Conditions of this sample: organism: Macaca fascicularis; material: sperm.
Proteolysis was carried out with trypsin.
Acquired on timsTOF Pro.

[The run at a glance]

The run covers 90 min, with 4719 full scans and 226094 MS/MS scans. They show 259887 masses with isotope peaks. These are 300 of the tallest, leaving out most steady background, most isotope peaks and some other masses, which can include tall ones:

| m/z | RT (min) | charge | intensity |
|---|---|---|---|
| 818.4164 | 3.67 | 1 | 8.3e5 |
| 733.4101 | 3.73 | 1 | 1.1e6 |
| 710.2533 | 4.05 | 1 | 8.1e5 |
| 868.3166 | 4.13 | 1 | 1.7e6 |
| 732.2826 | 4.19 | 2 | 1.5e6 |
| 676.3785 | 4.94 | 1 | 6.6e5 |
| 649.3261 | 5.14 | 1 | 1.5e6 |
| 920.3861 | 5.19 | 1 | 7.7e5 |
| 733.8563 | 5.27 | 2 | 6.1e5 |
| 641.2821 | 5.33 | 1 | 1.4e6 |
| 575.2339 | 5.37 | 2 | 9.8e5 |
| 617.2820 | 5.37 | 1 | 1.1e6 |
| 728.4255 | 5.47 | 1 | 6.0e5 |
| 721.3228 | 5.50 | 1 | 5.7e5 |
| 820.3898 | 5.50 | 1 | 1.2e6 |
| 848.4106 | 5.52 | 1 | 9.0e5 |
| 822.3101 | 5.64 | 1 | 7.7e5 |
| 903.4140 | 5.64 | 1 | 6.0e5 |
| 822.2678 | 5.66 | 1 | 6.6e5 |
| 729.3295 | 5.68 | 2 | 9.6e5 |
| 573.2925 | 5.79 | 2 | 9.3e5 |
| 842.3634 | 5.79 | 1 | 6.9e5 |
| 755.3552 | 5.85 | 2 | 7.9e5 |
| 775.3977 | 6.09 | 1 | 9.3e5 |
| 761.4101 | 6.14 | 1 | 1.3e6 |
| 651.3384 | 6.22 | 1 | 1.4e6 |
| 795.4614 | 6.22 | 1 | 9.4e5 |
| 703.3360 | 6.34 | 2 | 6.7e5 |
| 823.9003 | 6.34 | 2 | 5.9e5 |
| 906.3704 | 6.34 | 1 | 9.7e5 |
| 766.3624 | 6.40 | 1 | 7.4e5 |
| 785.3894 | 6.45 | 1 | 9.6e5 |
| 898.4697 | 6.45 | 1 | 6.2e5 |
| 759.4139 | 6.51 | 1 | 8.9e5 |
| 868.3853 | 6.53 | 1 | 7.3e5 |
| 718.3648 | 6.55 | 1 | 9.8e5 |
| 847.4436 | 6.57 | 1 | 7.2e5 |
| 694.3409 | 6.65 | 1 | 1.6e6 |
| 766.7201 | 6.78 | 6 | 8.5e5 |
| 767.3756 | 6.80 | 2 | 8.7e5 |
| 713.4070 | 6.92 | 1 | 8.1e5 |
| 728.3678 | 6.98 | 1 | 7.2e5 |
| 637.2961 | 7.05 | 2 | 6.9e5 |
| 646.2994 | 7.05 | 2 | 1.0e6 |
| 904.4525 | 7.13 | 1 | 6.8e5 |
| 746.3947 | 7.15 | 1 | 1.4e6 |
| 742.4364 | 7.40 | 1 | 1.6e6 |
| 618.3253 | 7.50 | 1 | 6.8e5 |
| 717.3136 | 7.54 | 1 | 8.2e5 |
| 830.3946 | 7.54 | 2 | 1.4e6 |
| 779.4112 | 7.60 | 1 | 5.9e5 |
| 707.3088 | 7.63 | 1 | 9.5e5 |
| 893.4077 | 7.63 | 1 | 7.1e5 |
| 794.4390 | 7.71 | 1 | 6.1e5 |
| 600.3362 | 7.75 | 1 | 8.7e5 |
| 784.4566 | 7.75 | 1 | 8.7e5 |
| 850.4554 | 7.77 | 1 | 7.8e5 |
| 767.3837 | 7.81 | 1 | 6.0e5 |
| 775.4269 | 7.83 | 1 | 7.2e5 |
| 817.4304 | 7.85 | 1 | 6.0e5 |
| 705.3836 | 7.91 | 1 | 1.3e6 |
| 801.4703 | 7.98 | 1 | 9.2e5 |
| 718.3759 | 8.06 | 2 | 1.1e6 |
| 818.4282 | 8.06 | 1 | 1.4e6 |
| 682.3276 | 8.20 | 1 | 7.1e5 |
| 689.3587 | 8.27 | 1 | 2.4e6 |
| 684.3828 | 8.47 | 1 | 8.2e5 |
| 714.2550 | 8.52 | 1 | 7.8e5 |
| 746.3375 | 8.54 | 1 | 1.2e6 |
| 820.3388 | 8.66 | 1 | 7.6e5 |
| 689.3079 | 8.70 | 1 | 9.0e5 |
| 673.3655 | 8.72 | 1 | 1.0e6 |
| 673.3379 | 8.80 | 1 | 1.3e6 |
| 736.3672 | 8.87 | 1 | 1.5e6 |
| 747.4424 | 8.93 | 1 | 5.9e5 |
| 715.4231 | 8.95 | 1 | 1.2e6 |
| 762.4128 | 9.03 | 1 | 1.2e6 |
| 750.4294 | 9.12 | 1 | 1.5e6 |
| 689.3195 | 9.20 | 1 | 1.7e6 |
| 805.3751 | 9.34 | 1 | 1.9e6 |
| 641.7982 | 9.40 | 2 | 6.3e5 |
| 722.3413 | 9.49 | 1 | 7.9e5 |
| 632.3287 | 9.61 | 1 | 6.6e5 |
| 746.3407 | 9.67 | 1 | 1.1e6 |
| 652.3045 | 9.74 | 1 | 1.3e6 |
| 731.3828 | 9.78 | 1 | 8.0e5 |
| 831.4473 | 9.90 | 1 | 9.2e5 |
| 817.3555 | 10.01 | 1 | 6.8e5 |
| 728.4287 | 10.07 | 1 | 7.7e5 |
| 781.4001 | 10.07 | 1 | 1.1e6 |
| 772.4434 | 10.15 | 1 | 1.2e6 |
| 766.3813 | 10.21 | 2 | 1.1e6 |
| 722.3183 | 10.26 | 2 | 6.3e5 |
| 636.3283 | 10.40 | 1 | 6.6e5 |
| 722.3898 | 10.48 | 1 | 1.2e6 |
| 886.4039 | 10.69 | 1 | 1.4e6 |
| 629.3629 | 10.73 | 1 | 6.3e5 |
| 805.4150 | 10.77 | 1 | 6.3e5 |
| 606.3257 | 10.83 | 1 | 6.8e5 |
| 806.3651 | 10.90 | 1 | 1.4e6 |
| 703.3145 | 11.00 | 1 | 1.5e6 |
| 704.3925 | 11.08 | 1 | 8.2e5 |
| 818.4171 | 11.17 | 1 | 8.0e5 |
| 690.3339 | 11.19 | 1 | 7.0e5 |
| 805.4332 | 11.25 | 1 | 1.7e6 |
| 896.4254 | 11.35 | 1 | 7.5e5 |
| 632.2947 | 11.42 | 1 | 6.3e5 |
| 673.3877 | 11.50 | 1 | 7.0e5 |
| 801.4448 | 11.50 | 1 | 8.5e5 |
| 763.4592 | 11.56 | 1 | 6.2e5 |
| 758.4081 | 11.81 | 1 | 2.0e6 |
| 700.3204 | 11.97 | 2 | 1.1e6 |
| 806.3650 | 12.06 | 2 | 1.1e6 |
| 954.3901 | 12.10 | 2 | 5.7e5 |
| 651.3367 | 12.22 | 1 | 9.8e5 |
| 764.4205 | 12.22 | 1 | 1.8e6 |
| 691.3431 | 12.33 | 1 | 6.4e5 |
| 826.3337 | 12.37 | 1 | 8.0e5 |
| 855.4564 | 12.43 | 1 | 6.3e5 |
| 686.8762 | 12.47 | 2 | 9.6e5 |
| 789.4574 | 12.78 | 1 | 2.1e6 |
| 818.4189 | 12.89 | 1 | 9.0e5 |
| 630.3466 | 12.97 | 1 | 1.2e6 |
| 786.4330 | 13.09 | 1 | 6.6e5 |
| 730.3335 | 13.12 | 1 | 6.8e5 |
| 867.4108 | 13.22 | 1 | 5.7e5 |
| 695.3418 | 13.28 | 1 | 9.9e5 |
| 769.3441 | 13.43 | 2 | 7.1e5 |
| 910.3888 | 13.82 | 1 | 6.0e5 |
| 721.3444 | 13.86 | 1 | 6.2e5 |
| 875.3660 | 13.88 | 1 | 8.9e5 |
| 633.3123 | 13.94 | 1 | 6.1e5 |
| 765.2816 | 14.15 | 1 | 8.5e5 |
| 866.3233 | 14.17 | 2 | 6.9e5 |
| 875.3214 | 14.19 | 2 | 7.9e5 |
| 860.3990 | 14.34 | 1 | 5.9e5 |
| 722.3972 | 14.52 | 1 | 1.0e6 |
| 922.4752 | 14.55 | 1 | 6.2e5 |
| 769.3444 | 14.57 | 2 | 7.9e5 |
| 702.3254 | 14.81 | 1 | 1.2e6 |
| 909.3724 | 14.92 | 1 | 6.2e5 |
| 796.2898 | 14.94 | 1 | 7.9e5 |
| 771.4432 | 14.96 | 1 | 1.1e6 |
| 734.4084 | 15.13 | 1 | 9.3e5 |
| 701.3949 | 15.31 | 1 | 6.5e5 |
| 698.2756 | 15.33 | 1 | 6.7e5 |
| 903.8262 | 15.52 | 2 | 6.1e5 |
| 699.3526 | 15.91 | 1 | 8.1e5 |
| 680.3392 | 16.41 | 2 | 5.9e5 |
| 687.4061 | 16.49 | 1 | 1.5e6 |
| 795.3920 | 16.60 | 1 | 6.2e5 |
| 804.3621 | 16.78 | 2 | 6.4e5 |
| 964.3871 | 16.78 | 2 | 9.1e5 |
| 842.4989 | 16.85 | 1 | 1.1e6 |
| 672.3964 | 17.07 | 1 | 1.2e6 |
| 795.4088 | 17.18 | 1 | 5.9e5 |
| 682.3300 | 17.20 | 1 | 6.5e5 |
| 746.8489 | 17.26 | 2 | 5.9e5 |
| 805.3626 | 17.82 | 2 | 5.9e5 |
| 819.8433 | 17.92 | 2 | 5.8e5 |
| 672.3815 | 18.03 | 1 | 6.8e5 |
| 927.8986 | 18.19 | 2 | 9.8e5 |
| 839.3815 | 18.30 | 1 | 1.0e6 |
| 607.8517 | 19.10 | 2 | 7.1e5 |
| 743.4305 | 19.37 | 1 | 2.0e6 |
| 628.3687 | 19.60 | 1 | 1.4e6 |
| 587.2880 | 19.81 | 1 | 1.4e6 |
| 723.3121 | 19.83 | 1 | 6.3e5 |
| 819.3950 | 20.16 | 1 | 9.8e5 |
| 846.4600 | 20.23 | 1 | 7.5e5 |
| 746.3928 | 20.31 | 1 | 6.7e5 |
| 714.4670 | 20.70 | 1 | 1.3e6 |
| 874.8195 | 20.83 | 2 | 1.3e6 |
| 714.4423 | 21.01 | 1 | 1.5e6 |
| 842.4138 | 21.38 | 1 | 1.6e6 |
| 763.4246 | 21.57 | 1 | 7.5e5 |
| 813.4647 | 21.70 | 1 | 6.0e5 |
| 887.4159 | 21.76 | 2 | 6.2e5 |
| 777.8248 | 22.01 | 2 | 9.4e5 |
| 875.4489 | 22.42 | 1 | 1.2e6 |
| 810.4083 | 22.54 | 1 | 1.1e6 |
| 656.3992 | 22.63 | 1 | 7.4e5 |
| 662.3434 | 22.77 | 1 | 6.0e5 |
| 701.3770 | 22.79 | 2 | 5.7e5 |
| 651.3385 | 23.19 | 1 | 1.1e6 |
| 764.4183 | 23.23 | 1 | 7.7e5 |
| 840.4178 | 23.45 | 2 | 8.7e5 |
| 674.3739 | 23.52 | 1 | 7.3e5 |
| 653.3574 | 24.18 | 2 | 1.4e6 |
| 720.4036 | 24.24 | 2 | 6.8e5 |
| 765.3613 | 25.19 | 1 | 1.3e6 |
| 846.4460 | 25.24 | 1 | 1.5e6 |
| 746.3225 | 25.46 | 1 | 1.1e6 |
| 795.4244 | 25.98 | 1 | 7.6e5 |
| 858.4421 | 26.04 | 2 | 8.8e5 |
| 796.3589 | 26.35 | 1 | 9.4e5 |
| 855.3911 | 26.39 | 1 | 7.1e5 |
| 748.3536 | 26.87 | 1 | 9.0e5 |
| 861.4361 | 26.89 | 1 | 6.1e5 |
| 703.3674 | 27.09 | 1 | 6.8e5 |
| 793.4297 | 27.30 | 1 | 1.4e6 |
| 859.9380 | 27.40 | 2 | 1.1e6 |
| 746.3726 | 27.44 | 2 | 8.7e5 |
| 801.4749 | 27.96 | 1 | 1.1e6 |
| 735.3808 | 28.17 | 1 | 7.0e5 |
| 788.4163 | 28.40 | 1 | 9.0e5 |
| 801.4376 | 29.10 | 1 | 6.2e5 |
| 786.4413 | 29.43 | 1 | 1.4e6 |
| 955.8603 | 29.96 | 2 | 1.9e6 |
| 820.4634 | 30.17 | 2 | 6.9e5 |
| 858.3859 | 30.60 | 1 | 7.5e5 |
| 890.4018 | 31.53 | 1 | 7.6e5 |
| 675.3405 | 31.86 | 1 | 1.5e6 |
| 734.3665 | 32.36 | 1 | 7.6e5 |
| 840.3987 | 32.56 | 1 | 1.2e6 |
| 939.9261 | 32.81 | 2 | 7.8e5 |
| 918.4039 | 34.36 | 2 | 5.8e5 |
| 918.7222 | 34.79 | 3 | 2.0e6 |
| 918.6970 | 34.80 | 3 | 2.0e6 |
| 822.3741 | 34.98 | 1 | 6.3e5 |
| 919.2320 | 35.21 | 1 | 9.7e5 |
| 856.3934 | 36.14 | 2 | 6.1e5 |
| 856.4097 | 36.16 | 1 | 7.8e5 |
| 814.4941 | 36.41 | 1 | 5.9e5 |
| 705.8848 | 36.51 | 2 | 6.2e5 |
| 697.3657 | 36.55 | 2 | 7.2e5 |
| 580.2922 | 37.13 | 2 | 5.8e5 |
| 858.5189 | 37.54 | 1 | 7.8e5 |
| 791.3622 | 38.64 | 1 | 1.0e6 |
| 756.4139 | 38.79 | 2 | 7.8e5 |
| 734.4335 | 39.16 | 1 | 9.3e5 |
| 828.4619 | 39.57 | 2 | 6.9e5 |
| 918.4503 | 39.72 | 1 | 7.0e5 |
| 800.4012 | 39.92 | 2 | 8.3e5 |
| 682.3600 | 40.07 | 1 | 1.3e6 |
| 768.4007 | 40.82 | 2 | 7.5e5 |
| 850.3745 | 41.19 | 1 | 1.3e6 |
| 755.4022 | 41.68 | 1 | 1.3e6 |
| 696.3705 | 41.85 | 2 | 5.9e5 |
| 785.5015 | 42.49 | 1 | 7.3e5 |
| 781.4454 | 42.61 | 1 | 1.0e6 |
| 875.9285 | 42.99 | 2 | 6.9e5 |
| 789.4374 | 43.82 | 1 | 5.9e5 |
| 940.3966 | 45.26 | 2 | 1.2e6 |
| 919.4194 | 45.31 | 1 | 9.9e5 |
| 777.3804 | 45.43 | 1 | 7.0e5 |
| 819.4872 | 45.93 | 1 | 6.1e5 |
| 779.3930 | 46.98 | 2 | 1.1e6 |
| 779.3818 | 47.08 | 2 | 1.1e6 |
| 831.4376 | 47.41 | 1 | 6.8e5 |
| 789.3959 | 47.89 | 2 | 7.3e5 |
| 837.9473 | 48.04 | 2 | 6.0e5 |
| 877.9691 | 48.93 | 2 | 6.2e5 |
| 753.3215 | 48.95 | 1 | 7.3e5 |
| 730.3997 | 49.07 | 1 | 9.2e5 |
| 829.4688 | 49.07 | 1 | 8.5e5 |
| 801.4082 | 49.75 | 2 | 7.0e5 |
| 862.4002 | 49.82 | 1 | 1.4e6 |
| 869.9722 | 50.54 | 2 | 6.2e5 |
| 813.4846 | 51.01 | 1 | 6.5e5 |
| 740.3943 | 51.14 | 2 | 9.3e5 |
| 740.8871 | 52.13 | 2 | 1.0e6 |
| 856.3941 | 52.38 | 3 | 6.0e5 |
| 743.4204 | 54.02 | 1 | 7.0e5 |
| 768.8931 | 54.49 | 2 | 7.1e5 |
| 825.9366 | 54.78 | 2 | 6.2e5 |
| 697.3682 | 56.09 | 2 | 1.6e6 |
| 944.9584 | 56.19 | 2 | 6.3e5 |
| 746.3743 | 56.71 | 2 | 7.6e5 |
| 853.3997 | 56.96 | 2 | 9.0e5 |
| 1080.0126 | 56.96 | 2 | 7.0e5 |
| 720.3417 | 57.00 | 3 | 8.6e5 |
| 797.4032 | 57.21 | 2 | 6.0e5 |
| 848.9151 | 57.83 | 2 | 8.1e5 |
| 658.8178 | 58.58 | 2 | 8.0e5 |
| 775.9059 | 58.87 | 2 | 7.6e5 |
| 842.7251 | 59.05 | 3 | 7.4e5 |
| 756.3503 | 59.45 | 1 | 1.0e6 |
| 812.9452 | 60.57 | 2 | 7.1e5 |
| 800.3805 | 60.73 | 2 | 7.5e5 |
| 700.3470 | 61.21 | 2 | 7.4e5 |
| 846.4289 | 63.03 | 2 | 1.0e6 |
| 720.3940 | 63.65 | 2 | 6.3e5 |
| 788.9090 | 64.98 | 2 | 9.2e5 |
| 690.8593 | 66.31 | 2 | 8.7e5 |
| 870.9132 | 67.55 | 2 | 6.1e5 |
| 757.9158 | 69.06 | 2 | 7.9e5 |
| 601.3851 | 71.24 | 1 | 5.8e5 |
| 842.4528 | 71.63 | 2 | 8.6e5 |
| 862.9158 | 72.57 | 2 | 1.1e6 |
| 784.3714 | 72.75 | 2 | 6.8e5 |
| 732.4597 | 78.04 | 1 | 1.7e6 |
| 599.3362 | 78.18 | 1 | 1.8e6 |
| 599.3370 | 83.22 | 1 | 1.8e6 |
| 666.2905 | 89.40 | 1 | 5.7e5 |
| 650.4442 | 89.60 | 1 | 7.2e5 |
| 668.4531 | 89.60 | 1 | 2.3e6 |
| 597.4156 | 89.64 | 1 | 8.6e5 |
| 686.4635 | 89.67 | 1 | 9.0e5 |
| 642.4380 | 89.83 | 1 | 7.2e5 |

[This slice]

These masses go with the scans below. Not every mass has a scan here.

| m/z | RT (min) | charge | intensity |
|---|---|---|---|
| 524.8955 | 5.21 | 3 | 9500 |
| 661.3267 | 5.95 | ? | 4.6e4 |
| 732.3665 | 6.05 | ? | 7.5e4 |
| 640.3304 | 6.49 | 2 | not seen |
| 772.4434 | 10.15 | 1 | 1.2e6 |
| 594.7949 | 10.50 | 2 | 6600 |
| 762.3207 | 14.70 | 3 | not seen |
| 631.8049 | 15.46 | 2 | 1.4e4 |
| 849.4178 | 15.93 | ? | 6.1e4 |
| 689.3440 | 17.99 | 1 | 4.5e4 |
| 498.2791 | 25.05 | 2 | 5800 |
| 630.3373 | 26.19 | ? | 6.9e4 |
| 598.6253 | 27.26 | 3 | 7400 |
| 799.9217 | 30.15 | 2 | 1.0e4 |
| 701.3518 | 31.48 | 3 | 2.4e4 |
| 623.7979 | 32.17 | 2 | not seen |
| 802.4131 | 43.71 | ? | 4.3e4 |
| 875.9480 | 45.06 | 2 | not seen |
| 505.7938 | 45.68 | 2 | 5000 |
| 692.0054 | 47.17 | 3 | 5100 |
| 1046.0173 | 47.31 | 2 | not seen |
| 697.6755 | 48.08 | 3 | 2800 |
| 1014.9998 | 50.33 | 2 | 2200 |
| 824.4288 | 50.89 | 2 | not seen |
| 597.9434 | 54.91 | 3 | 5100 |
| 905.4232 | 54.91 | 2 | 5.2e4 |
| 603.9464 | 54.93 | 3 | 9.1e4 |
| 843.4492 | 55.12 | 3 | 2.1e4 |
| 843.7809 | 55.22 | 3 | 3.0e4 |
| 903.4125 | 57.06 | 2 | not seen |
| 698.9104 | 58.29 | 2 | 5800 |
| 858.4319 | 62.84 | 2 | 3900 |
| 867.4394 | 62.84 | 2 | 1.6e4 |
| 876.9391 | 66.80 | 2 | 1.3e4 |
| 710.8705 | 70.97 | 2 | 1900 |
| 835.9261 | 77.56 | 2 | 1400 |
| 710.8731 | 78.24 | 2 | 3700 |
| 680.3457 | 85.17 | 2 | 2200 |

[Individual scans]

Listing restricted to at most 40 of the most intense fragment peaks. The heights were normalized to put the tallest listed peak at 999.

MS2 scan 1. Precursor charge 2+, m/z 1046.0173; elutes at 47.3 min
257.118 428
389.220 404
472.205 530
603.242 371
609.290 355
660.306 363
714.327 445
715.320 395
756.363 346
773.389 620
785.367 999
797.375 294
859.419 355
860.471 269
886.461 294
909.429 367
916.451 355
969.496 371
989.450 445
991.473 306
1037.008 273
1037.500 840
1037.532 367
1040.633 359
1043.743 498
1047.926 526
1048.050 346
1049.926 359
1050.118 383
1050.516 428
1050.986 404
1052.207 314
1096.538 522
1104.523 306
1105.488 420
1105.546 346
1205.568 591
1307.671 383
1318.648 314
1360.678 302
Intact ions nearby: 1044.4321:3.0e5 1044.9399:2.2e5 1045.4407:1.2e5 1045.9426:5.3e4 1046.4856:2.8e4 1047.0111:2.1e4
Top candidate: LFQQQQLTFTAALEHC[Carbamidomethyl]R
ID confidence: 90%
Interpreted peaks: 472.21 -> y3+ | 714.33 -> y5+ | 785.37 -> y6+ | 1104.52 -> y9+ | 1205.57 -> y10+ | 1318.65 -> y11+ | 389.22 -> b3+ | 773.39 -> b6+ | 886.46 -> b7+ | 756.36 -> b6-NH3+ | 969.50 -> b8-H2O+ | 1360.68 -> b12-NH3+ | 1037.01 -> precursor-H2O++ | 1037.50 -> precursor-NH3++

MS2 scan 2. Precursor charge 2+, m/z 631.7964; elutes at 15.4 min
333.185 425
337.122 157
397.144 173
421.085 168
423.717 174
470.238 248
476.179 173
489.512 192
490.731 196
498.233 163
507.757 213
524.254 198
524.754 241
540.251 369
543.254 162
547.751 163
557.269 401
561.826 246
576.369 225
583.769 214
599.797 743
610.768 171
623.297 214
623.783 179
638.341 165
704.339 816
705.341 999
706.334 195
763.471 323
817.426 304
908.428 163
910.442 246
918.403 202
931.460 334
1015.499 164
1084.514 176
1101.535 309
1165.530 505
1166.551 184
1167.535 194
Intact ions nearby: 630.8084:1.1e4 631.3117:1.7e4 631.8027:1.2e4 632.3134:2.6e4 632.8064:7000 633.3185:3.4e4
Top candidate: PSM[Oxidation]NLFSHGTR
ID confidence: 99%
Interpreted peaks: 333.19 -> y3+ | 470.24 -> y4+ | 557.27 -> y5+ | 704.34 -> y6+ | 817.43 -> y7+ | 931.46 -> y8+ | 1165.53 -> y10+ | 706.33 -> b6+ | 540.25 -> y5-NH3+ | 1101.54 -> y10-CH4SO+ | 599.80 -> precursor-CH4SO++ | 623.30 -> precursor-NH3++

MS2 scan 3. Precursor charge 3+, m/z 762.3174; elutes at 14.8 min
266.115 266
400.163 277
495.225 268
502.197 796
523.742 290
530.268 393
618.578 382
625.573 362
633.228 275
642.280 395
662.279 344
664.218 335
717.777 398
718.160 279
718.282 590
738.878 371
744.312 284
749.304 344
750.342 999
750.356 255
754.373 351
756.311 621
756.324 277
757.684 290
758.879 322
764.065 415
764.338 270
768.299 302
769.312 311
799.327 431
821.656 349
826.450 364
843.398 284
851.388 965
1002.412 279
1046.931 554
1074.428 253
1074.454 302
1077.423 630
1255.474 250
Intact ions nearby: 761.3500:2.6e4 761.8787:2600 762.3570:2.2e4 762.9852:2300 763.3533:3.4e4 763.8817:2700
Top candidate: HGSYGPAEYDYGHTGYGPSGGR
ID confidence: 90%
Interpreted peaks: 530.27 -> y6+ | 750.34 -> y8+ | 851.39 -> y9+ | 662.28 -> y13++ | 1002.41 -> y19++ | 1074.45 -> y21++ | 502.20 -> b5+ | 799.33 -> b8+ | 400.16 -> b8++ | 1077.42 -> b10+ | 717.78 -> b13++ | 768.30 -> b14++ | 756.32 -> precursor-H2O+++ | 718.28 -> b13++ M+1

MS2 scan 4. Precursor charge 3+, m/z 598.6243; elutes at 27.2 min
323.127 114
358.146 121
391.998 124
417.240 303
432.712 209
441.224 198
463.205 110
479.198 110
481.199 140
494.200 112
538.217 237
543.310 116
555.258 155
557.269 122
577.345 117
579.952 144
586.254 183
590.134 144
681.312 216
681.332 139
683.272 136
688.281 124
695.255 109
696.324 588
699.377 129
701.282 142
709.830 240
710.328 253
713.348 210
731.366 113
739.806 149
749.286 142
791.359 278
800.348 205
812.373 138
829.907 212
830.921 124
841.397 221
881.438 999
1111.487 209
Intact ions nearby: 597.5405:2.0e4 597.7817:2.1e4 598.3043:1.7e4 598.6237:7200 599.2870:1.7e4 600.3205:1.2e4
Top candidate: IVYGHLDDPAGQE[Dehydrated]IER
ID confidence: 35%
Competing matches: something unlisted (prob. 65%)
Interpreted peaks: 417.24 -> y3+ | 713.35 -> y6+ | 881.44 -> y8+ | 441.22 -> y8++ | 1111.49 -> y10+ | 681.31 -> y12++ | 709.83 -> y13++ | 791.36 -> y14++ | 696.32 -> y6-NH3+ | 432.71 -> y8-NH3++ | 358.15 -> internal-YGH | 481.20 -> internal-HLDD | 710.33 -> y13++ M+1

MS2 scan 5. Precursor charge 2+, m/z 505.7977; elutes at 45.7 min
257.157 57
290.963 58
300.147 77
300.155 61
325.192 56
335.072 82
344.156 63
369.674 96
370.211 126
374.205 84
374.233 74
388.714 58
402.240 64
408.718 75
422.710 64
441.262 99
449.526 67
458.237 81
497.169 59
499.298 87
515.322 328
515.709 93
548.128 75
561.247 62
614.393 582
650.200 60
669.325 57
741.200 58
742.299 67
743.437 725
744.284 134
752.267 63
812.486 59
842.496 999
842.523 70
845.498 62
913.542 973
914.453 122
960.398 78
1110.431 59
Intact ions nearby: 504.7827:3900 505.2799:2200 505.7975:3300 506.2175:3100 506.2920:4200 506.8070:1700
Top candidate: PAVEVLQVR
ID confidence: 99%
Interpreted peaks: 402.24 -> y3+ | 515.32 -> y4+ | 614.39 -> y5+ | 743.44 -> y6+ | 842.52 -> y7+ | 913.54 -> y8+ | 257.16 -> y2-NH3+ | 300.16 -> internal-AVE

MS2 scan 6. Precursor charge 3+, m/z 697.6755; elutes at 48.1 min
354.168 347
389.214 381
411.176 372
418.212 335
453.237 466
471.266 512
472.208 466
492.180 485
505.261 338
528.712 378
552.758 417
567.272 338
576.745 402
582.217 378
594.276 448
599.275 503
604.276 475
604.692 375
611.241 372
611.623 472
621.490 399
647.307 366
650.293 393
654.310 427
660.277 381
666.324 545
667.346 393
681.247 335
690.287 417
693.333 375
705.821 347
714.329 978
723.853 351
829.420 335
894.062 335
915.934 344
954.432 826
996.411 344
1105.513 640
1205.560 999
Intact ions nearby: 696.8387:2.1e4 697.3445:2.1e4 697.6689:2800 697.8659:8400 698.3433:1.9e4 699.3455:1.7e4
The same neutral mass as scan 1, in a different charge state. Shared peaks include scan 1's b3+, y3+, y5+ and y10+.
Top candidate: LFQQQQLTFTAALEHC[Carbamidomethyl]R
ID confidence: 90%
Interpreted peaks: 472.21 -> y3+ | 714.33 -> y5+ | 552.76 -> y9++ | 1205.56 -> y10+ | 723.85 -> y12++ | 915.93 -> y15++ | 389.21 -> b3+ | 594.28 -> y10-H2O++

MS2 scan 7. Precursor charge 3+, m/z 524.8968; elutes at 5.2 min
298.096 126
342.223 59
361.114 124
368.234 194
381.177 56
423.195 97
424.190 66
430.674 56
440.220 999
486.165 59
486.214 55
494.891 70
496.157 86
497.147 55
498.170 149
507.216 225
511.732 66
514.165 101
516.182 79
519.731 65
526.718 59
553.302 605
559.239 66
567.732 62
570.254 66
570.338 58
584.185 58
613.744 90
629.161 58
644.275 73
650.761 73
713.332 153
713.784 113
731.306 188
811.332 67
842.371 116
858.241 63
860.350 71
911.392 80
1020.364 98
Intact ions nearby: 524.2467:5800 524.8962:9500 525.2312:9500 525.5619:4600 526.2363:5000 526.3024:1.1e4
Top candidate: RAPDIC[Carbamidomethyl]ESHC[Carbamidomethyl]AEK
ID confidence: 99%
Interpreted peaks: 507.22 -> y4+ | 644.28 -> y5+ | 731.31 -> y6+ | 860.35 -> y7+ | 430.67 -> y7++ | 1020.36 -> y8+ | 440.22 -> b4+ | 553.30 -> b5+ | 713.33 -> b6+ | 842.37 -> b7+ | 613.74 -> b10++ | 713.78 -> b12++ | 423.20 -> b4-NH3+ | 911.39 -> b8-H2O+ | 298.10 -> internal-HC[Carbamidomethyl] | 361.11 -> internal-C[Carbamidomethyl]AE | 498.17 -> internal-HC[Carbamidomethyl]AE | 514.17 -> internal-C[Carbamidomethyl]ESH

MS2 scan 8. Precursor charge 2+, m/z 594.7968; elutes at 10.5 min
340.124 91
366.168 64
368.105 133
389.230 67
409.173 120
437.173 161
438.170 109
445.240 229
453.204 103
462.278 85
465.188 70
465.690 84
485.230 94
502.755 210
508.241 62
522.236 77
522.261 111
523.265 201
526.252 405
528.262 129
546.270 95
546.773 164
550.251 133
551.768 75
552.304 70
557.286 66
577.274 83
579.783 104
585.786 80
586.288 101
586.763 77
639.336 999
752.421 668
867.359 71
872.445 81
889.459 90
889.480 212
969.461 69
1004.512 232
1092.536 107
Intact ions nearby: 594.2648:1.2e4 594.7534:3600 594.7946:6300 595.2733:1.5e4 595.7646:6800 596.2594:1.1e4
Top candidate: PSDHLITSYR
ID confidence: 99%
Interpreted peaks: 526.25 -> y4+ | 639.34 -> y5+ | 752.42 -> y6+ | 889.48 -> y7+ | 445.24 -> y7++ | 1004.51 -> y8+ | 502.76 -> y8++ | 546.27 -> y9++ | 437.17 -> b4+ | 550.25 -> b5+ | 508.24 -> y4-H2O+ | 872.45 -> y7-NH3+ | 522.26 -> a5+ | 585.79 -> precursor-H2O++ | 586.29 -> precursor-NH3++ | 453.20 -> internal-SDHL

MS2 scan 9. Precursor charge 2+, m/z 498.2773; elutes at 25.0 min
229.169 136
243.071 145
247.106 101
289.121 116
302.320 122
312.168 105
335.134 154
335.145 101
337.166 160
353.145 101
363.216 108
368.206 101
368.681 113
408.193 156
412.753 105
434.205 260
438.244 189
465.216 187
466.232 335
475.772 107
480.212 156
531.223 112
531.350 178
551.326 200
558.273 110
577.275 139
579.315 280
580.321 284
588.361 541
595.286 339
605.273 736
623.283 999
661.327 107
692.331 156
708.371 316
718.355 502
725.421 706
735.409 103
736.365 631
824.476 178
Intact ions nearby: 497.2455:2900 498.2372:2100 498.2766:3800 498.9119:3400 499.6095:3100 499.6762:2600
Top candidate: GNVHGGTILK
ID confidence: 99%
Interpreted peaks: 531.35 -> y5+ | 588.36 -> y6+ | 725.42 -> y7+ | 363.22 -> y7++ | 412.75 -> y8++ | 408.19 -> b4+ | 465.22 -> b5+ | 623.28 -> b7+ | 736.37 -> b8+ | 368.68 -> b8++ | 605.27 -> b7-H2O+ | 718.36 -> b8-H2O+ | 595.29 -> a7+ | 708.37 -> a8+

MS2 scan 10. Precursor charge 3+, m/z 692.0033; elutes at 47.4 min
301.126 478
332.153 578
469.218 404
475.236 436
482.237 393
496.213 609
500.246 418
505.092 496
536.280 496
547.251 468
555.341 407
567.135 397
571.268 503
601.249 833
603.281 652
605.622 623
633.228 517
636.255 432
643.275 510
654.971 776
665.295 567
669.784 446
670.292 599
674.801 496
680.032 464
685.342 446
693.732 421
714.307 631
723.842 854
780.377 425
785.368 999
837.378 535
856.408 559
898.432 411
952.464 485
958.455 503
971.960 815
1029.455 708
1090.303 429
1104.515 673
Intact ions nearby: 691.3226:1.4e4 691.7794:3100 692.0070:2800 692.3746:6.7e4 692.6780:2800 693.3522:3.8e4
Top candidate: LFQ[Ammonia-loss]QQQLTFTAALEHC[Carbamidomethyl]R
ID confidence: 15%
Competing matches: LFQQ[Ammonia-loss]QQLTFTAALEHC[Carbamidomethyl]R (prob. 15%); LFQQQQ[Ammonia-loss]LTFTAALEHC[Carbamidomethyl]R (prob. 5%); LFQQQ[Ammonia-loss]QLTFTAALEHC[Carbamidomethyl]R (prob. 5%); something unlisted (prob. 60%)
These differ only in where the modification sits.
Interpreted peaks under the best match: 601.25 -> y4+ | 301.13 -> y4++ | 785.37 -> y6+ | 856.41 -> y7+ | 1104.52 -> y9+ | 603.28 -> y10++ | 500.25 -> b4+ | 898.43 -> y15-H2O++ | 971.96 -> y16-H2O++ | 482.24 -> b4-H2O+ | 496.21 -> internal-Q[Ammonia-loss]QQQ

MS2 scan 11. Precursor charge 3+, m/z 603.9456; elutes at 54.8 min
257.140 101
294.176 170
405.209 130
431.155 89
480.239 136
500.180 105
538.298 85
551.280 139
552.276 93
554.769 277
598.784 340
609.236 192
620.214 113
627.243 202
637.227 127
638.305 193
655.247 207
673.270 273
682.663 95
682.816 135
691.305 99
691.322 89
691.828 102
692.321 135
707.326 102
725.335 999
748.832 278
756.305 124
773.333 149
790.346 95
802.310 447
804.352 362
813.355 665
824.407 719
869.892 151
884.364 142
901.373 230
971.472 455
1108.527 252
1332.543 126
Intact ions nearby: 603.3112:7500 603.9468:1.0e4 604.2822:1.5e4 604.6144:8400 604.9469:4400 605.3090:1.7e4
Top candidate: AIEDWSHFVSSAGEFK
ID confidence: 99%
Interpreted peaks: 294.18 -> y2+ | 480.24 -> y4+ | 551.28 -> y5+ | 638.31 -> y6+ | 725.34 -> y7+ | 824.41 -> y8+ | 971.47 -> y9+ | 1108.53 -> y10+ | 554.77 -> y10++ | 691.32 -> y12++ | 748.83 -> y13++ | 813.36 -> y14++ | 869.89 -> y15++ | 405.21 -> y3-H2O+ | 707.33 -> y7-H2O+ | 682.82 -> y12-NH3++ | 804.35 -> y14-H2O++ | 691.83 -> y12++ M+1

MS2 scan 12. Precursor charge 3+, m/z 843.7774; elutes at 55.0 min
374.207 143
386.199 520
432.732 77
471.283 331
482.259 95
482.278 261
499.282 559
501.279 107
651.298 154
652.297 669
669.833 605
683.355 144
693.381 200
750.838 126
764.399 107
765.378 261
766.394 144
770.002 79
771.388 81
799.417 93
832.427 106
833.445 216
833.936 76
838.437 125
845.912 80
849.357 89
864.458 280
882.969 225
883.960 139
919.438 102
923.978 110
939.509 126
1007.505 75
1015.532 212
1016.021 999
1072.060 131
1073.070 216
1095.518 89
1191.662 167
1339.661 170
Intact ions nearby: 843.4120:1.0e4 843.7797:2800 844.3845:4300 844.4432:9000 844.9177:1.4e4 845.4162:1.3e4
Top candidate: LSGQLPSPSKPVPFTEVLYN[Deamidated]AQR
ID confidence: 85%
Competing matches: something unlisted (prob. 15%)
Interpreted peaks: 374.21 -> y3+ | 652.30 -> y5+ | 765.38 -> y6+ | 864.46 -> y7+ | 432.73 -> y7++ | 669.83 -> y11++ | 923.98 -> y16++ | 1016.02 -> y18++ | 386.20 -> b4+ | 499.28 -> b5+ | 683.36 -> b7+ | 1191.66 -> b12+ | 833.45 -> b16++ | 882.97 -> b17++ | 939.51 -> b18++ | 1007.51 -> y18-NH3++ | 482.26 -> b5-NH3+

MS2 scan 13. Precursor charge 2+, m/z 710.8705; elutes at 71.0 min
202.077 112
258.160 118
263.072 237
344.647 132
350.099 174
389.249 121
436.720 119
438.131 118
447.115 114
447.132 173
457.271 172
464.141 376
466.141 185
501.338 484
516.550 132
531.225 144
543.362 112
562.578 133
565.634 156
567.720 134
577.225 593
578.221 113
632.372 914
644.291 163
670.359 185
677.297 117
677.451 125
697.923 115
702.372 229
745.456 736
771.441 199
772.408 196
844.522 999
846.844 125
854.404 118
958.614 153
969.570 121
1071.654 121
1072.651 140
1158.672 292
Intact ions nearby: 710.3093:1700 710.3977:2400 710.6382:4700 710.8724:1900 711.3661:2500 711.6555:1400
Top candidate: DM[Oxidation]SNIVLMLIQK
ID confidence: 99%
Interpreted peaks: 501.34 -> y4+ | 632.37 -> y5+ | 745.46 -> y6+ | 844.52 -> y7+ | 1071.65 -> y9+ | 1158.67 -> y10+ | 263.07 -> b2+ | 350.10 -> b3+ | 464.14 -> b4+ | 577.23 -> b5+ | 447.12 -> b4-NH3+ | 702.37 -> precursor-NH3++ | 1072.65 -> y9+ M+1

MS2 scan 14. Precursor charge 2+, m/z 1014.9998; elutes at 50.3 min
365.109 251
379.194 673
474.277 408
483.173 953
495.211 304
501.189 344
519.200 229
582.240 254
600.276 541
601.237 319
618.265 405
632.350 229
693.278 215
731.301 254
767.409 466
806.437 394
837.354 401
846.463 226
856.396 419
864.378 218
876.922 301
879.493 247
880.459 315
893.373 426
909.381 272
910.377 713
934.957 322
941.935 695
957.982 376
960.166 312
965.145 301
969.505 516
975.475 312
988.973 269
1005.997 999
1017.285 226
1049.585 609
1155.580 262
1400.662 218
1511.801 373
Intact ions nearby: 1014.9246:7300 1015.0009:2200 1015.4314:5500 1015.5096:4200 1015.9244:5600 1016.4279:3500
Top candidate: DNSTTVQYAGLLHHLTMK
ID confidence: 80%
Competing matches: something unlisted (prob. 20%)
Interpreted peaks: 379.19 -> y3+ | 879.49 -> y7+ | 1049.59 -> y9+ | 806.44 -> y14++ | 519.20 -> b5+ | 618.27 -> b6+ | 909.38 -> b8+ | 1400.66 -> b13+ | 941.94 -> b17++ | 474.28 -> y4-H2O+ | 501.19 -> b5-H2O+ | 601.24 -> b6-NH3+ | 1006.00 -> precursor-H2O++

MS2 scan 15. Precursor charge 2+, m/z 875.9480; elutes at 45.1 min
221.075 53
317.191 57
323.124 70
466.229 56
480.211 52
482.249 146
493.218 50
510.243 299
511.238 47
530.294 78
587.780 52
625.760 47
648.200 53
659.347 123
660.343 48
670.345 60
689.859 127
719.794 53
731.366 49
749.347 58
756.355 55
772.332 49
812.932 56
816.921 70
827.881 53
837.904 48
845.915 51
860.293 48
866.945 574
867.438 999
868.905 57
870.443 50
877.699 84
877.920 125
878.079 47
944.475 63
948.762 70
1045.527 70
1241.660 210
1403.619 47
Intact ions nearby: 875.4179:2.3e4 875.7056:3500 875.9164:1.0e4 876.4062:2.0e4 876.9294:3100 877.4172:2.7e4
Top candidate: QMLHPVTWVELGGGAR
ID confidence: 90%
Interpreted peaks: 530.29 -> y6+ | 659.35 -> y7+ | 944.48 -> y9+ | 1045.53 -> y10+ | 1241.66 -> y12+ | 689.86 -> y13++ | 510.24 -> b4+ | 493.22 -> b4-NH3+ | 482.25 -> a4+ | 866.95 -> precursor-H2O++ | 867.44 -> precursor-NH3++

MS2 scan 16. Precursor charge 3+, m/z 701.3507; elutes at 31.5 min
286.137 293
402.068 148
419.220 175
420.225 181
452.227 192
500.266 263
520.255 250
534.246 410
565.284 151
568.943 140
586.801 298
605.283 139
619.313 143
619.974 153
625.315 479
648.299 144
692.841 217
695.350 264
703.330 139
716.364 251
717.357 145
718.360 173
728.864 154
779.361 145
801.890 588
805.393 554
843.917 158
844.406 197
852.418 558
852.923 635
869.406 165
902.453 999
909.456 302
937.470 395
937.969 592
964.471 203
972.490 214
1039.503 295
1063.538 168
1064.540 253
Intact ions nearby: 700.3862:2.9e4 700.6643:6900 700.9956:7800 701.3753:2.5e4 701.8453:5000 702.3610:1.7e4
Top candidate: DLGLTGNHGVVHPSLADSANK
ID confidence: 99%
Interpreted peaks: 419.22 -> y4+ | 534.25 -> y5+ | 605.28 -> y6+ | 718.36 -> y7+ | 805.39 -> y8+ | 902.45 -> y9+ | 1039.50 -> y10+ | 520.26 -> y10++ | 619.31 -> y12++ | 716.36 -> y14++ | 801.89 -> y16++ | 852.42 -> y17++ | 937.47 -> y19++ | 625.32 -> y19+++ | 286.14 -> b3+ | 500.27 -> b5+ | 964.47 -> b10+ | 1063.54 -> b11+ | 692.84 -> b14++ | 695.35 -> precursor-H2O+++ | 852.92 -> y17++ M+1 | 937.97 -> y19++ M+1

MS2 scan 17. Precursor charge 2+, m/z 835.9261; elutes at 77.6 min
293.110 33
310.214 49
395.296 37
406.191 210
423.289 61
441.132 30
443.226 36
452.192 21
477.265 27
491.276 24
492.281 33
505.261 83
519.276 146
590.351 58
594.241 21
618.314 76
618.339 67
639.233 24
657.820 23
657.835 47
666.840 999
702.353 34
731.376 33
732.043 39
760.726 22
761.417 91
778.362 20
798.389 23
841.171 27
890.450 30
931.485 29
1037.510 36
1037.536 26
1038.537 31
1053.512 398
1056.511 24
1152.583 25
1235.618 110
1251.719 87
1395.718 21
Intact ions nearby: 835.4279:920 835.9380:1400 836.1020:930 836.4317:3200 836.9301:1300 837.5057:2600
Top candidate: IYELVPSFDFLAEK
ID confidence: 90%
Interpreted peaks: 1053.51 -> y9+ | 1152.58 -> y10+ | 406.19 -> b3+ | 519.28 -> b4+ | 618.34 -> b5+ | 1395.72 -> b12+ | 931.49 -> b8-H2O+ | 590.35 -> a5+ | 505.26 -> internal-YELV

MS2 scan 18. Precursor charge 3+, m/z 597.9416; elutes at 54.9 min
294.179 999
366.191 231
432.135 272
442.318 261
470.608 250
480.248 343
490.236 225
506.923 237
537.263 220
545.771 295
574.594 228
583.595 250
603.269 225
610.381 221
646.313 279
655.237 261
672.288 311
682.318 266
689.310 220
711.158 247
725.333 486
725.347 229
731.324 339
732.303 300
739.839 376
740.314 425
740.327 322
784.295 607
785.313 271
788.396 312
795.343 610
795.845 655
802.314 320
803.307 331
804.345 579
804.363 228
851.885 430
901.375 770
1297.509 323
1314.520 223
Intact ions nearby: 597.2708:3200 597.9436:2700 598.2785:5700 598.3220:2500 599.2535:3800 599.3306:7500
Top candidate: no reliable match

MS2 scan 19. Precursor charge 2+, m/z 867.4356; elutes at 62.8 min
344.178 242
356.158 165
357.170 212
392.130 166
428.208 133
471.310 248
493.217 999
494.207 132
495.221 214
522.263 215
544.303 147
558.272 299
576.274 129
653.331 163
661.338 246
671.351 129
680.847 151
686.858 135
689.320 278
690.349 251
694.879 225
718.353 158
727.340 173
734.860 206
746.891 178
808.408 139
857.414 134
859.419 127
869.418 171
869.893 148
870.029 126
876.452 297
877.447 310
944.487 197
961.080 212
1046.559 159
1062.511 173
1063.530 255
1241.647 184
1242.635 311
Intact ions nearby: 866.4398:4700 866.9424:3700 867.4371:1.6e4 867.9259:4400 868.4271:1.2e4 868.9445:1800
Relative to scan 15, this peptide measures about 17.02 Da lighter. Recurring here: scan 15's y9+ and y12+. Shifted by that mass: that scan's b4+ to 493.22.
Top candidate: [Gln->pyro-Glu]-QMLHPVTWVELGGGAR
ID confidence: 60%
Competing matches: something unlisted (prob. 40%)
Interpreted peaks: 944.49 -> y9+ | 1241.65 -> y12+ | 356.16 -> b3+ | 493.22 -> b4+ | 680.85 -> y13-H2O++

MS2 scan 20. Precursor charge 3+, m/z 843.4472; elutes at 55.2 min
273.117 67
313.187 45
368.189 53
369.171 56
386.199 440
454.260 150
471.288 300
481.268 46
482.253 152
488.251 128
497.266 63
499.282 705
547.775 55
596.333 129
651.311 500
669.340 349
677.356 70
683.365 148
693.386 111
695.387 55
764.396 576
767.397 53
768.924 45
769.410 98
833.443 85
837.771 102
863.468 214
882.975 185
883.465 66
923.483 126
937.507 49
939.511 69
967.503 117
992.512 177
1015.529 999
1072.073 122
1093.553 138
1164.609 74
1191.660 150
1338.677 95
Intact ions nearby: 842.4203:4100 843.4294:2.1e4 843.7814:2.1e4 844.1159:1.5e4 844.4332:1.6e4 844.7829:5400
Relative to scan 12, this peptide measures about 0.99 Da lighter. The peaks in common include that scan's b4+, b5+, b7+, b12+, b16++, b17++ and b18++. Moved by the same mass, divided by the ion's charge: that scan's y5+ to 651.31, y6+ to 764.40, y7+ to 863.47, y11++ to 669.34, y16++ to 923.48.
Top candidate: LSGQLPSPSKPVPFTEVLYNAQR
ID confidence: 99%
Interpreted peaks: 488.25 -> y4+ | 651.31 -> y5+ | 764.40 -> y6+ | 863.47 -> y7+ | 992.51 -> y8+ | 1093.55 -> y9+ | 669.34 -> y11++ | 767.40 -> y13++ | 923.48 -> y16++ | 1015.53 -> y18++ | 1072.07 -> y19++ | 1164.61 -> y21++ | 386.20 -> b4+ | 499.28 -> b5+ | 596.33 -> b6+ | 683.37 -> b7+ | 1191.66 -> b12+ | 768.92 -> b15++ | 833.44 -> b16++ | 882.98 -> b17++ | 939.51 -> b18++ | 368.19 -> b4-H2O+ | 369.17 -> b4-NH3+ | 481.27 -> b5-H2O+ | 482.25 -> b5-NH3+ | 471.29 -> a5+ | 837.77 -> precursor-NH3+++ | 273.12 -> internal-SGQ | 497.27 -> internal-PSPSK

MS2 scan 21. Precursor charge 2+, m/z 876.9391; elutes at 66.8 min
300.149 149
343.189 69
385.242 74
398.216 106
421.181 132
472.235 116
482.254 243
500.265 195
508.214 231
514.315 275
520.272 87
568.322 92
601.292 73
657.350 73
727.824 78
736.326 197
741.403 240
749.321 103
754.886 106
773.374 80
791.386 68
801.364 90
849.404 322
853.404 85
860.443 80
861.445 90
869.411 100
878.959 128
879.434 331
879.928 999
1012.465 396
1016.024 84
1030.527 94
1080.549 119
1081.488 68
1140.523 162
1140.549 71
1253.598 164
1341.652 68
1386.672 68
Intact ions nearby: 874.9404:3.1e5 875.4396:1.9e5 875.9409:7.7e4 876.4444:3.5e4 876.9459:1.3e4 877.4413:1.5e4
Top candidate: EGLLSLQYLDLSC[Carbamidomethyl]NK
ID confidence: 99%
Interpreted peaks: 421.18 -> y3+ | 508.21 -> y4+ | 736.33 -> y6+ | 849.40 -> y7+ | 1012.47 -> y8+ | 1140.52 -> y9+ | 1253.60 -> y10+ | 300.15 -> b3+ | 500.27 -> b5+ | 741.40 -> b7+ | 482.25 -> b5-H2O+

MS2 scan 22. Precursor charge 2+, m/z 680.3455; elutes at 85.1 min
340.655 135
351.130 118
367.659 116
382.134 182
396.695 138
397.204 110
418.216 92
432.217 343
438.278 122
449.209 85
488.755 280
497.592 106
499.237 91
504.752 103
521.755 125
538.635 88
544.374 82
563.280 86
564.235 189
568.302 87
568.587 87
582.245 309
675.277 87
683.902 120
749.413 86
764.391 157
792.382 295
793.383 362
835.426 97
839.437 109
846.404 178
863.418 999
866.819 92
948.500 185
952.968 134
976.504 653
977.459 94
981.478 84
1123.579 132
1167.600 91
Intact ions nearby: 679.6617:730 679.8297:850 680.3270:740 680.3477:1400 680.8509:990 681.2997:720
Top candidate: HDELSPLALFAF
ID confidence: 99%
Interpreted peaks: 568.30 -> y5+ | 382.13 -> b3+ | 582.25 -> b5+ | 792.38 -> b7+ | 396.70 -> b7++ | 863.42 -> b8+ | 432.22 -> b8++ | 976.50 -> b9+ | 488.76 -> b9++ | 1123.58 -> b10+ | 564.24 -> b5-H2O+ | 764.39 -> a7+ | 835.43 -> a8+

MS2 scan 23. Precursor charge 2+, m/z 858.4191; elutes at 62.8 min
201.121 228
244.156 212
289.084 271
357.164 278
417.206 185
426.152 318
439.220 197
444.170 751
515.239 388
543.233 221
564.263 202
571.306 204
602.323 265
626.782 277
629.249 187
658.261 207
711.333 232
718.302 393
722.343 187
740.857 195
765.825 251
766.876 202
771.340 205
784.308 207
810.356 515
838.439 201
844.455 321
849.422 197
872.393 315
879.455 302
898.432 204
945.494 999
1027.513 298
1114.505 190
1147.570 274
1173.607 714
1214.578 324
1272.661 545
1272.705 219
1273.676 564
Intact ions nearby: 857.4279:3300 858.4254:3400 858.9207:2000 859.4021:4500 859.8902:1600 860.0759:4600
Top candidate: N[Deamidated]GDGVVDITELQEGLR
ID confidence: 75%
Competing matches: something unlisted (prob. 25%)
Interpreted peaks: 602.32 -> y5+ | 844.46 -> y7+ | 945.49 -> y8+ | 1173.61 -> y10+ | 1272.66 -> y11+ | 444.17 -> b5+ | 543.23 -> b6+ | 658.26 -> b7+ | 771.34 -> b8+ | 872.39 -> b9+ | 1114.51 -> b11+ | 426.15 -> b5-H2O+ | 515.24 -> a6+ | 849.42 -> precursor-H2O++

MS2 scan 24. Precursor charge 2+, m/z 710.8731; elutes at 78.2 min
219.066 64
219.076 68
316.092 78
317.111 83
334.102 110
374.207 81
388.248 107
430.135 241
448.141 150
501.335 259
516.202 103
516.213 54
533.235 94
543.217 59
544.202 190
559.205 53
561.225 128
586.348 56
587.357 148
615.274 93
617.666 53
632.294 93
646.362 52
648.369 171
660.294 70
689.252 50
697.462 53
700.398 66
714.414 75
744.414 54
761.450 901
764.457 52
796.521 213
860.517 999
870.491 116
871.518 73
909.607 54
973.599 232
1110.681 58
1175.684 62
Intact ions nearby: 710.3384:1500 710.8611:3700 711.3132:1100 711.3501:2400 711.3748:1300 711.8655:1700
Top candidate: DMSNIVLM[Oxidation]LIQK
ID confidence: 99%
Interpreted peaks: 388.25 -> y3+ | 501.34 -> y4+ | 648.37 -> y5+ | 761.45 -> y6+ | 860.52 -> y7+ | 973.60 -> y8+ | 334.10 -> b3+ | 448.14 -> b4+ | 561.23 -> b5+ | 660.29 -> b6+ | 744.41 -> y6-NH3+ | 796.52 -> y7-CH4SO+ | 909.61 -> y8-CH4SO+ | 1110.68 -> y10-CH4SO+ | 316.09 -> b3-H2O+ | 430.14 -> b4-H2O+ | 543.22 -> b5-H2O+ | 544.20 -> b5-NH3+ | 219.08 -> a2+ | 533.24 -> a5+ | 374.21 -> internal-LM[Oxidation]L

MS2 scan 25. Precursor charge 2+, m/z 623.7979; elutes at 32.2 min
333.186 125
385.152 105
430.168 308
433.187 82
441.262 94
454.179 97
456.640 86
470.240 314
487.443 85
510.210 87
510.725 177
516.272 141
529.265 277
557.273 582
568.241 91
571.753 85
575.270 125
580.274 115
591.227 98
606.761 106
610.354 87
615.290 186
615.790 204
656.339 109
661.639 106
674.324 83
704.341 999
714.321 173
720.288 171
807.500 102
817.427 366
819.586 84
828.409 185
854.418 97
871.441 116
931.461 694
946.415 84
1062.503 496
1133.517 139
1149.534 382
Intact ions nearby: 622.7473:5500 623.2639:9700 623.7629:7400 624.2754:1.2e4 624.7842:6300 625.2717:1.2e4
Relative to scan 2, the neutral mass is about 16.00 Da lighter. Recurring here: that scan's y3+, y4+, y5+, y6+, y7+ and y8+. Shifted by that mass: scan 2's y10+ to 1149.53.
Top candidate: PSMNLFSHGTR
ID confidence: 99%
Interpreted peaks: 333.19 -> y3+ | 470.24 -> y4+ | 557.27 -> y5+ | 704.34 -> y6+ | 817.43 -> y7+ | 931.46 -> y8+ | 1062.50 -> y9+ | 1149.53 -> y10+ | 575.27 -> y10++ | 430.17 -> b4+ | 615.29 -> precursor-NH3++ | 615.79 -> precursor-NH3++ M+1

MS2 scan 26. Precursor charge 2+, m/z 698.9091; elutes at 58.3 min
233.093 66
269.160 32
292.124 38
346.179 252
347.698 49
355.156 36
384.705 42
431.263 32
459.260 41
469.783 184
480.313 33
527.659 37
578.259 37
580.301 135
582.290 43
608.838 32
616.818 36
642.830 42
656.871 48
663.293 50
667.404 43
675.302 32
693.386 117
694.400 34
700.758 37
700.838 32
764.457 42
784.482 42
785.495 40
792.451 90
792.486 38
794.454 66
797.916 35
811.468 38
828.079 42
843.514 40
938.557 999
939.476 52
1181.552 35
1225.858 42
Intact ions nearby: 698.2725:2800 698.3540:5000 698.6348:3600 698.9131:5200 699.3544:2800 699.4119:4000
Top candidate: TMLIPGPSLQIVK
ID confidence: 90%
Interpreted peaks: 784.48 -> y7+ | 938.56 -> y9+ | 469.78 -> y9++ | 233.09 -> b2+ | 346.18 -> b3+ | 459.26 -> b4+ | 431.26 -> a4+ | 580.30 -> internal-PGPSLQ

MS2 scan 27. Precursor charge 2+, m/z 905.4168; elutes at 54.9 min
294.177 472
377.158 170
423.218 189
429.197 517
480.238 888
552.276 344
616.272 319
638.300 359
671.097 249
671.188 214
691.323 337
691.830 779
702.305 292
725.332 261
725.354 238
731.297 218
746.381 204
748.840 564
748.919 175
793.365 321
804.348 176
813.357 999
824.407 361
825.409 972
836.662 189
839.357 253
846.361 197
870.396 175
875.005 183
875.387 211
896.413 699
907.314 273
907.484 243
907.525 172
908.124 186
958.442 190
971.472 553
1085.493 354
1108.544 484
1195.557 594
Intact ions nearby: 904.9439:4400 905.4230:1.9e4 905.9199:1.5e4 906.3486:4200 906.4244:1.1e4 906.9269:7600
The same neutral mass as scan 11, at another charge and at about the same time. Shared peaks include that scan's y4+, y6+, y8+, y9+, y10+, y12++, y13++ and y14++.
Top candidate: AIEDWSHFVSSAGEFK
ID confidence: 99%
Interpreted peaks: 294.18 -> y2+ | 423.22 -> y3+ | 480.24 -> y4+ | 638.30 -> y6+ | 725.35 -> y7+ | 824.41 -> y8+ | 971.47 -> y9+ | 1108.54 -> y10+ | 1195.56 -> y11+ | 691.32 -> y12++ | 748.84 -> y13++ | 813.36 -> y14++ | 429.20 -> b4+ | 702.31 -> b6+ | 839.36 -> b7+ | 1085.49 -> b9+ | 804.35 -> y14-H2O++ | 896.41 -> precursor-H2O++

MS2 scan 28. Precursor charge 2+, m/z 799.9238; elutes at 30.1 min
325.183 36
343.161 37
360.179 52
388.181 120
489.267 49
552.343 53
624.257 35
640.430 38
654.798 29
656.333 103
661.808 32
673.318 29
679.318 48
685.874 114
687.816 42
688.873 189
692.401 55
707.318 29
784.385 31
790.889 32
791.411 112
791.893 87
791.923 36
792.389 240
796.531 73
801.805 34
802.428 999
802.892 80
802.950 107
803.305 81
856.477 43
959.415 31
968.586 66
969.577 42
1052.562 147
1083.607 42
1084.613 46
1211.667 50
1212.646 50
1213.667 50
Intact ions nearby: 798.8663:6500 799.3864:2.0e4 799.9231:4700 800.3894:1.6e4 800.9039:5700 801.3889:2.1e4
Top candidate: SSNVQDGDRPLGILK
ID confidence: 80%
Competing matches: something unlisted (prob. 20%)
Interpreted peaks: 640.43 -> y6+ | 796.53 -> y7+ | 968.59 -> y9+ | 1083.61 -> y10+ | 1211.67 -> y11+ | 388.18 -> b4+ | 803.31 -> b8+ | 959.42 -> b9+ | 661.81 -> b13-NH3++ | 791.41 -> precursor-NH3++ | 1084.61 -> y10+ M+1

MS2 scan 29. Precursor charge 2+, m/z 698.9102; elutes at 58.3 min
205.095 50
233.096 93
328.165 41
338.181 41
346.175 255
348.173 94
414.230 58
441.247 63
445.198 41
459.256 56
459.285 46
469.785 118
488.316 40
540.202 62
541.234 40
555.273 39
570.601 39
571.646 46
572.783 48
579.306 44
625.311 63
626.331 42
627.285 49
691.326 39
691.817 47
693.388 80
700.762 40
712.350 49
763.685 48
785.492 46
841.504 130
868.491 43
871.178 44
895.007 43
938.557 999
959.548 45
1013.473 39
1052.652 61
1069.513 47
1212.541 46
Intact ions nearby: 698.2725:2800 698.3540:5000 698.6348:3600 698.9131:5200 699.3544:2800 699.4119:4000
Same precursor as scan 26 and at about the same time. The peaks in common include scan 26's b2+, b3+, b4+, y9+ and y9++.
Top candidate: TMLIPGPSLQIVK
ID confidence: 90%
Interpreted peaks: 841.50 -> y8+ | 938.56 -> y9+ | 469.79 -> y9++ | 233.10 -> b2+ | 346.18 -> b3+ | 459.26 -> b4+ | 328.17 -> b3-H2O+ | 441.25 -> b4-H2O+ | 205.10 -> a2+

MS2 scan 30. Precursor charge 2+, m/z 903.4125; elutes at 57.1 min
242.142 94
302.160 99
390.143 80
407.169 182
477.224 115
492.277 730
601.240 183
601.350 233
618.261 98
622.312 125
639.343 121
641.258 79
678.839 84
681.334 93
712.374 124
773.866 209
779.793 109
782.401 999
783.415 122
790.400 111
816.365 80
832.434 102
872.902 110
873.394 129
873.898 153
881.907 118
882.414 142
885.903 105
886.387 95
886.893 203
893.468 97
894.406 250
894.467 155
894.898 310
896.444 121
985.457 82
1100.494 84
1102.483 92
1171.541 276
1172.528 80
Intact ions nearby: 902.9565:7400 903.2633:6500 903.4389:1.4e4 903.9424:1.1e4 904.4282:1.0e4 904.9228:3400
Top candidate: QMFGK[Carbamyl]ADMNTFPTFK
ID confidence: 40%
Competing matches: something unlisted (prob. 60%)
Interpreted peaks: 492.28 -> y4+ | 639.34 -> y5+ | 985.46 -> y8+ | 1100.49 -> y9+ | 1171.54 -> y10+ | 773.87 -> y13++ | 407.17 -> b3+ | 622.31 -> y5-NH3+ | 390.14 -> b3-NH3+ | 618.26 -> b5-NH3+ | 894.41 -> precursor-H2O++ | 894.90 -> precursor-NH3++

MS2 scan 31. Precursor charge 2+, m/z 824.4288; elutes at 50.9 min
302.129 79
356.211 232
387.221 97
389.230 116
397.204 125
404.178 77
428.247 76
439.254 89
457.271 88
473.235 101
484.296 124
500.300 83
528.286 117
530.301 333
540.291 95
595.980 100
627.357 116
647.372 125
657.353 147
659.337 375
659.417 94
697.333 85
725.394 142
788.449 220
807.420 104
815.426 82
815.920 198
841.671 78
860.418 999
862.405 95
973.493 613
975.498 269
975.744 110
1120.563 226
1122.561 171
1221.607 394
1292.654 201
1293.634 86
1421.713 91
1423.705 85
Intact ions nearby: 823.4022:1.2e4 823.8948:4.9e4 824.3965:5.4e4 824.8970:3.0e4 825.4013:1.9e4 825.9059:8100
Top candidate: LLEATFLSNEAANVR
ID confidence: 99%
Interpreted peaks: 530.30 -> y5+ | 659.34 -> y6+ | 860.42 -> y8+ | 973.49 -> y9+ | 1120.56 -> y10+ | 1221.61 -> y11+ | 1292.65 -> y12+ | 1421.71 -> y13+ | 356.21 -> b3+ | 788.45 -> b7+ | 657.35 -> b6-H2O+ | 815.43 -> precursor-H2O++ | 815.92 -> precursor-NH3++

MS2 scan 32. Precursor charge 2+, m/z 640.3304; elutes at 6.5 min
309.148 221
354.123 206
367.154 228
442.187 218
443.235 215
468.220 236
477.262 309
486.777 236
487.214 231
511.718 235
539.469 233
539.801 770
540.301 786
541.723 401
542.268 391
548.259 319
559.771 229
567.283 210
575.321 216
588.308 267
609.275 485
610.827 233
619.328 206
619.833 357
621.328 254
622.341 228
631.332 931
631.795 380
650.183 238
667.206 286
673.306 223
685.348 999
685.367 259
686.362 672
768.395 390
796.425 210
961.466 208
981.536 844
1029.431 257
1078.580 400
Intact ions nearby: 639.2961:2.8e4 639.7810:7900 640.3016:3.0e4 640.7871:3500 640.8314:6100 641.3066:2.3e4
Top candidate: PVDSLHPGSATAK
ID confidence: 99%
Interpreted peaks: 477.26 -> y5+ | 631.33 -> y7+ | 768.40 -> y8+ | 542.27 -> y11++ | 961.47 -> b10+ | 567.28 -> b12++

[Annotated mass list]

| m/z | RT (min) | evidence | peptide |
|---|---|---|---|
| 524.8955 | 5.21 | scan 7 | RAPDIC[Carbamidomethyl]ESHC[Carbamidomethyl]AEK |
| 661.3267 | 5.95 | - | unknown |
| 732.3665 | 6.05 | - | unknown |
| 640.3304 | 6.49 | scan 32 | PVDSLHPGSATAK |
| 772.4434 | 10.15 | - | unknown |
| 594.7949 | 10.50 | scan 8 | PSDHLITSYR |
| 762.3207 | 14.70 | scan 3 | HGSYGPAEYDYGHTGYGPSGGR |
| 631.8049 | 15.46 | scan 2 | PSM[Oxidation]NLFSHGTR |
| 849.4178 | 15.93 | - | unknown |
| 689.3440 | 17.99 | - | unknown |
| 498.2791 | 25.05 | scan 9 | GNVHGGTILK |
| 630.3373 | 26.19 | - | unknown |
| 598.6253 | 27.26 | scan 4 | IVYGHLDDPAGQE[Dehydrated]IER (only a guess) |
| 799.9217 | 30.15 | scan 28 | SSNVQDGDRPLGILK (uncertain) |
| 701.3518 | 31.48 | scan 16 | DLGLTGNHGVVHPSLADSANK |
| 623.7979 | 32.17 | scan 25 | PSMNLFSHGTR |
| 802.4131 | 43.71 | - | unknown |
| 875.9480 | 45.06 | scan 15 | QMLHPVTWVELGGGAR |
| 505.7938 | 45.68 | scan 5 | PAVEVLQVR |
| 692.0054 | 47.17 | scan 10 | LFQ[Ammonia-loss]QQQLTFTAALEHC[Carbamidomethyl]R (only a guess) |
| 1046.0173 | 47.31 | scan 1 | LFQQQQLTFTAALEHC[Carbamidomethyl]R |
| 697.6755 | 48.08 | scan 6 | LFQQQQLTFTAALEHC[Carbamidomethyl]R |
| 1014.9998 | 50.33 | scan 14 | DNSTTVQYAGLLHHLTMK (uncertain) |
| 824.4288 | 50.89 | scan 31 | LLEATFLSNEAANVR |
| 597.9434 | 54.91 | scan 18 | unknown |
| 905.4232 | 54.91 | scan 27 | AIEDWSHFVSSAGEFK |
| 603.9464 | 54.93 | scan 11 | AIEDWSHFVSSAGEFK |
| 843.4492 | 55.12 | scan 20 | LSGQLPSPSKPVPFTEVLYNAQR |
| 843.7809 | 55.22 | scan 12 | LSGQLPSPSKPVPFTEVLYN[Deamidated]AQR |
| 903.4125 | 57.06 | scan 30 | QMFGK[Carbamyl]ADMNTFPTFK (only a guess) |
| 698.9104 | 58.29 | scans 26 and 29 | TMLIPGPSLQIVK |
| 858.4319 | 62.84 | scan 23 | N[Deamidated]GDGVVDITELQEGLR (uncertain) |
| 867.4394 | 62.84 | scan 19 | [Gln->pyro-Glu]-QMLHPVTWVELGGGAR (uncertain) |
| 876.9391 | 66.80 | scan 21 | EGLLSLQYLDLSC[Carbamidomethyl]NK |
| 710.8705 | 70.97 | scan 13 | DM[Oxidation]SNIVLMLIQK |
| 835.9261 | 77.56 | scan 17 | IYELVPSFDFLAEK |
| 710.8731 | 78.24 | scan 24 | DMSNIVLM[Oxidation]LIQK |
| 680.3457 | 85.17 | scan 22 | HDELSPLALFAF |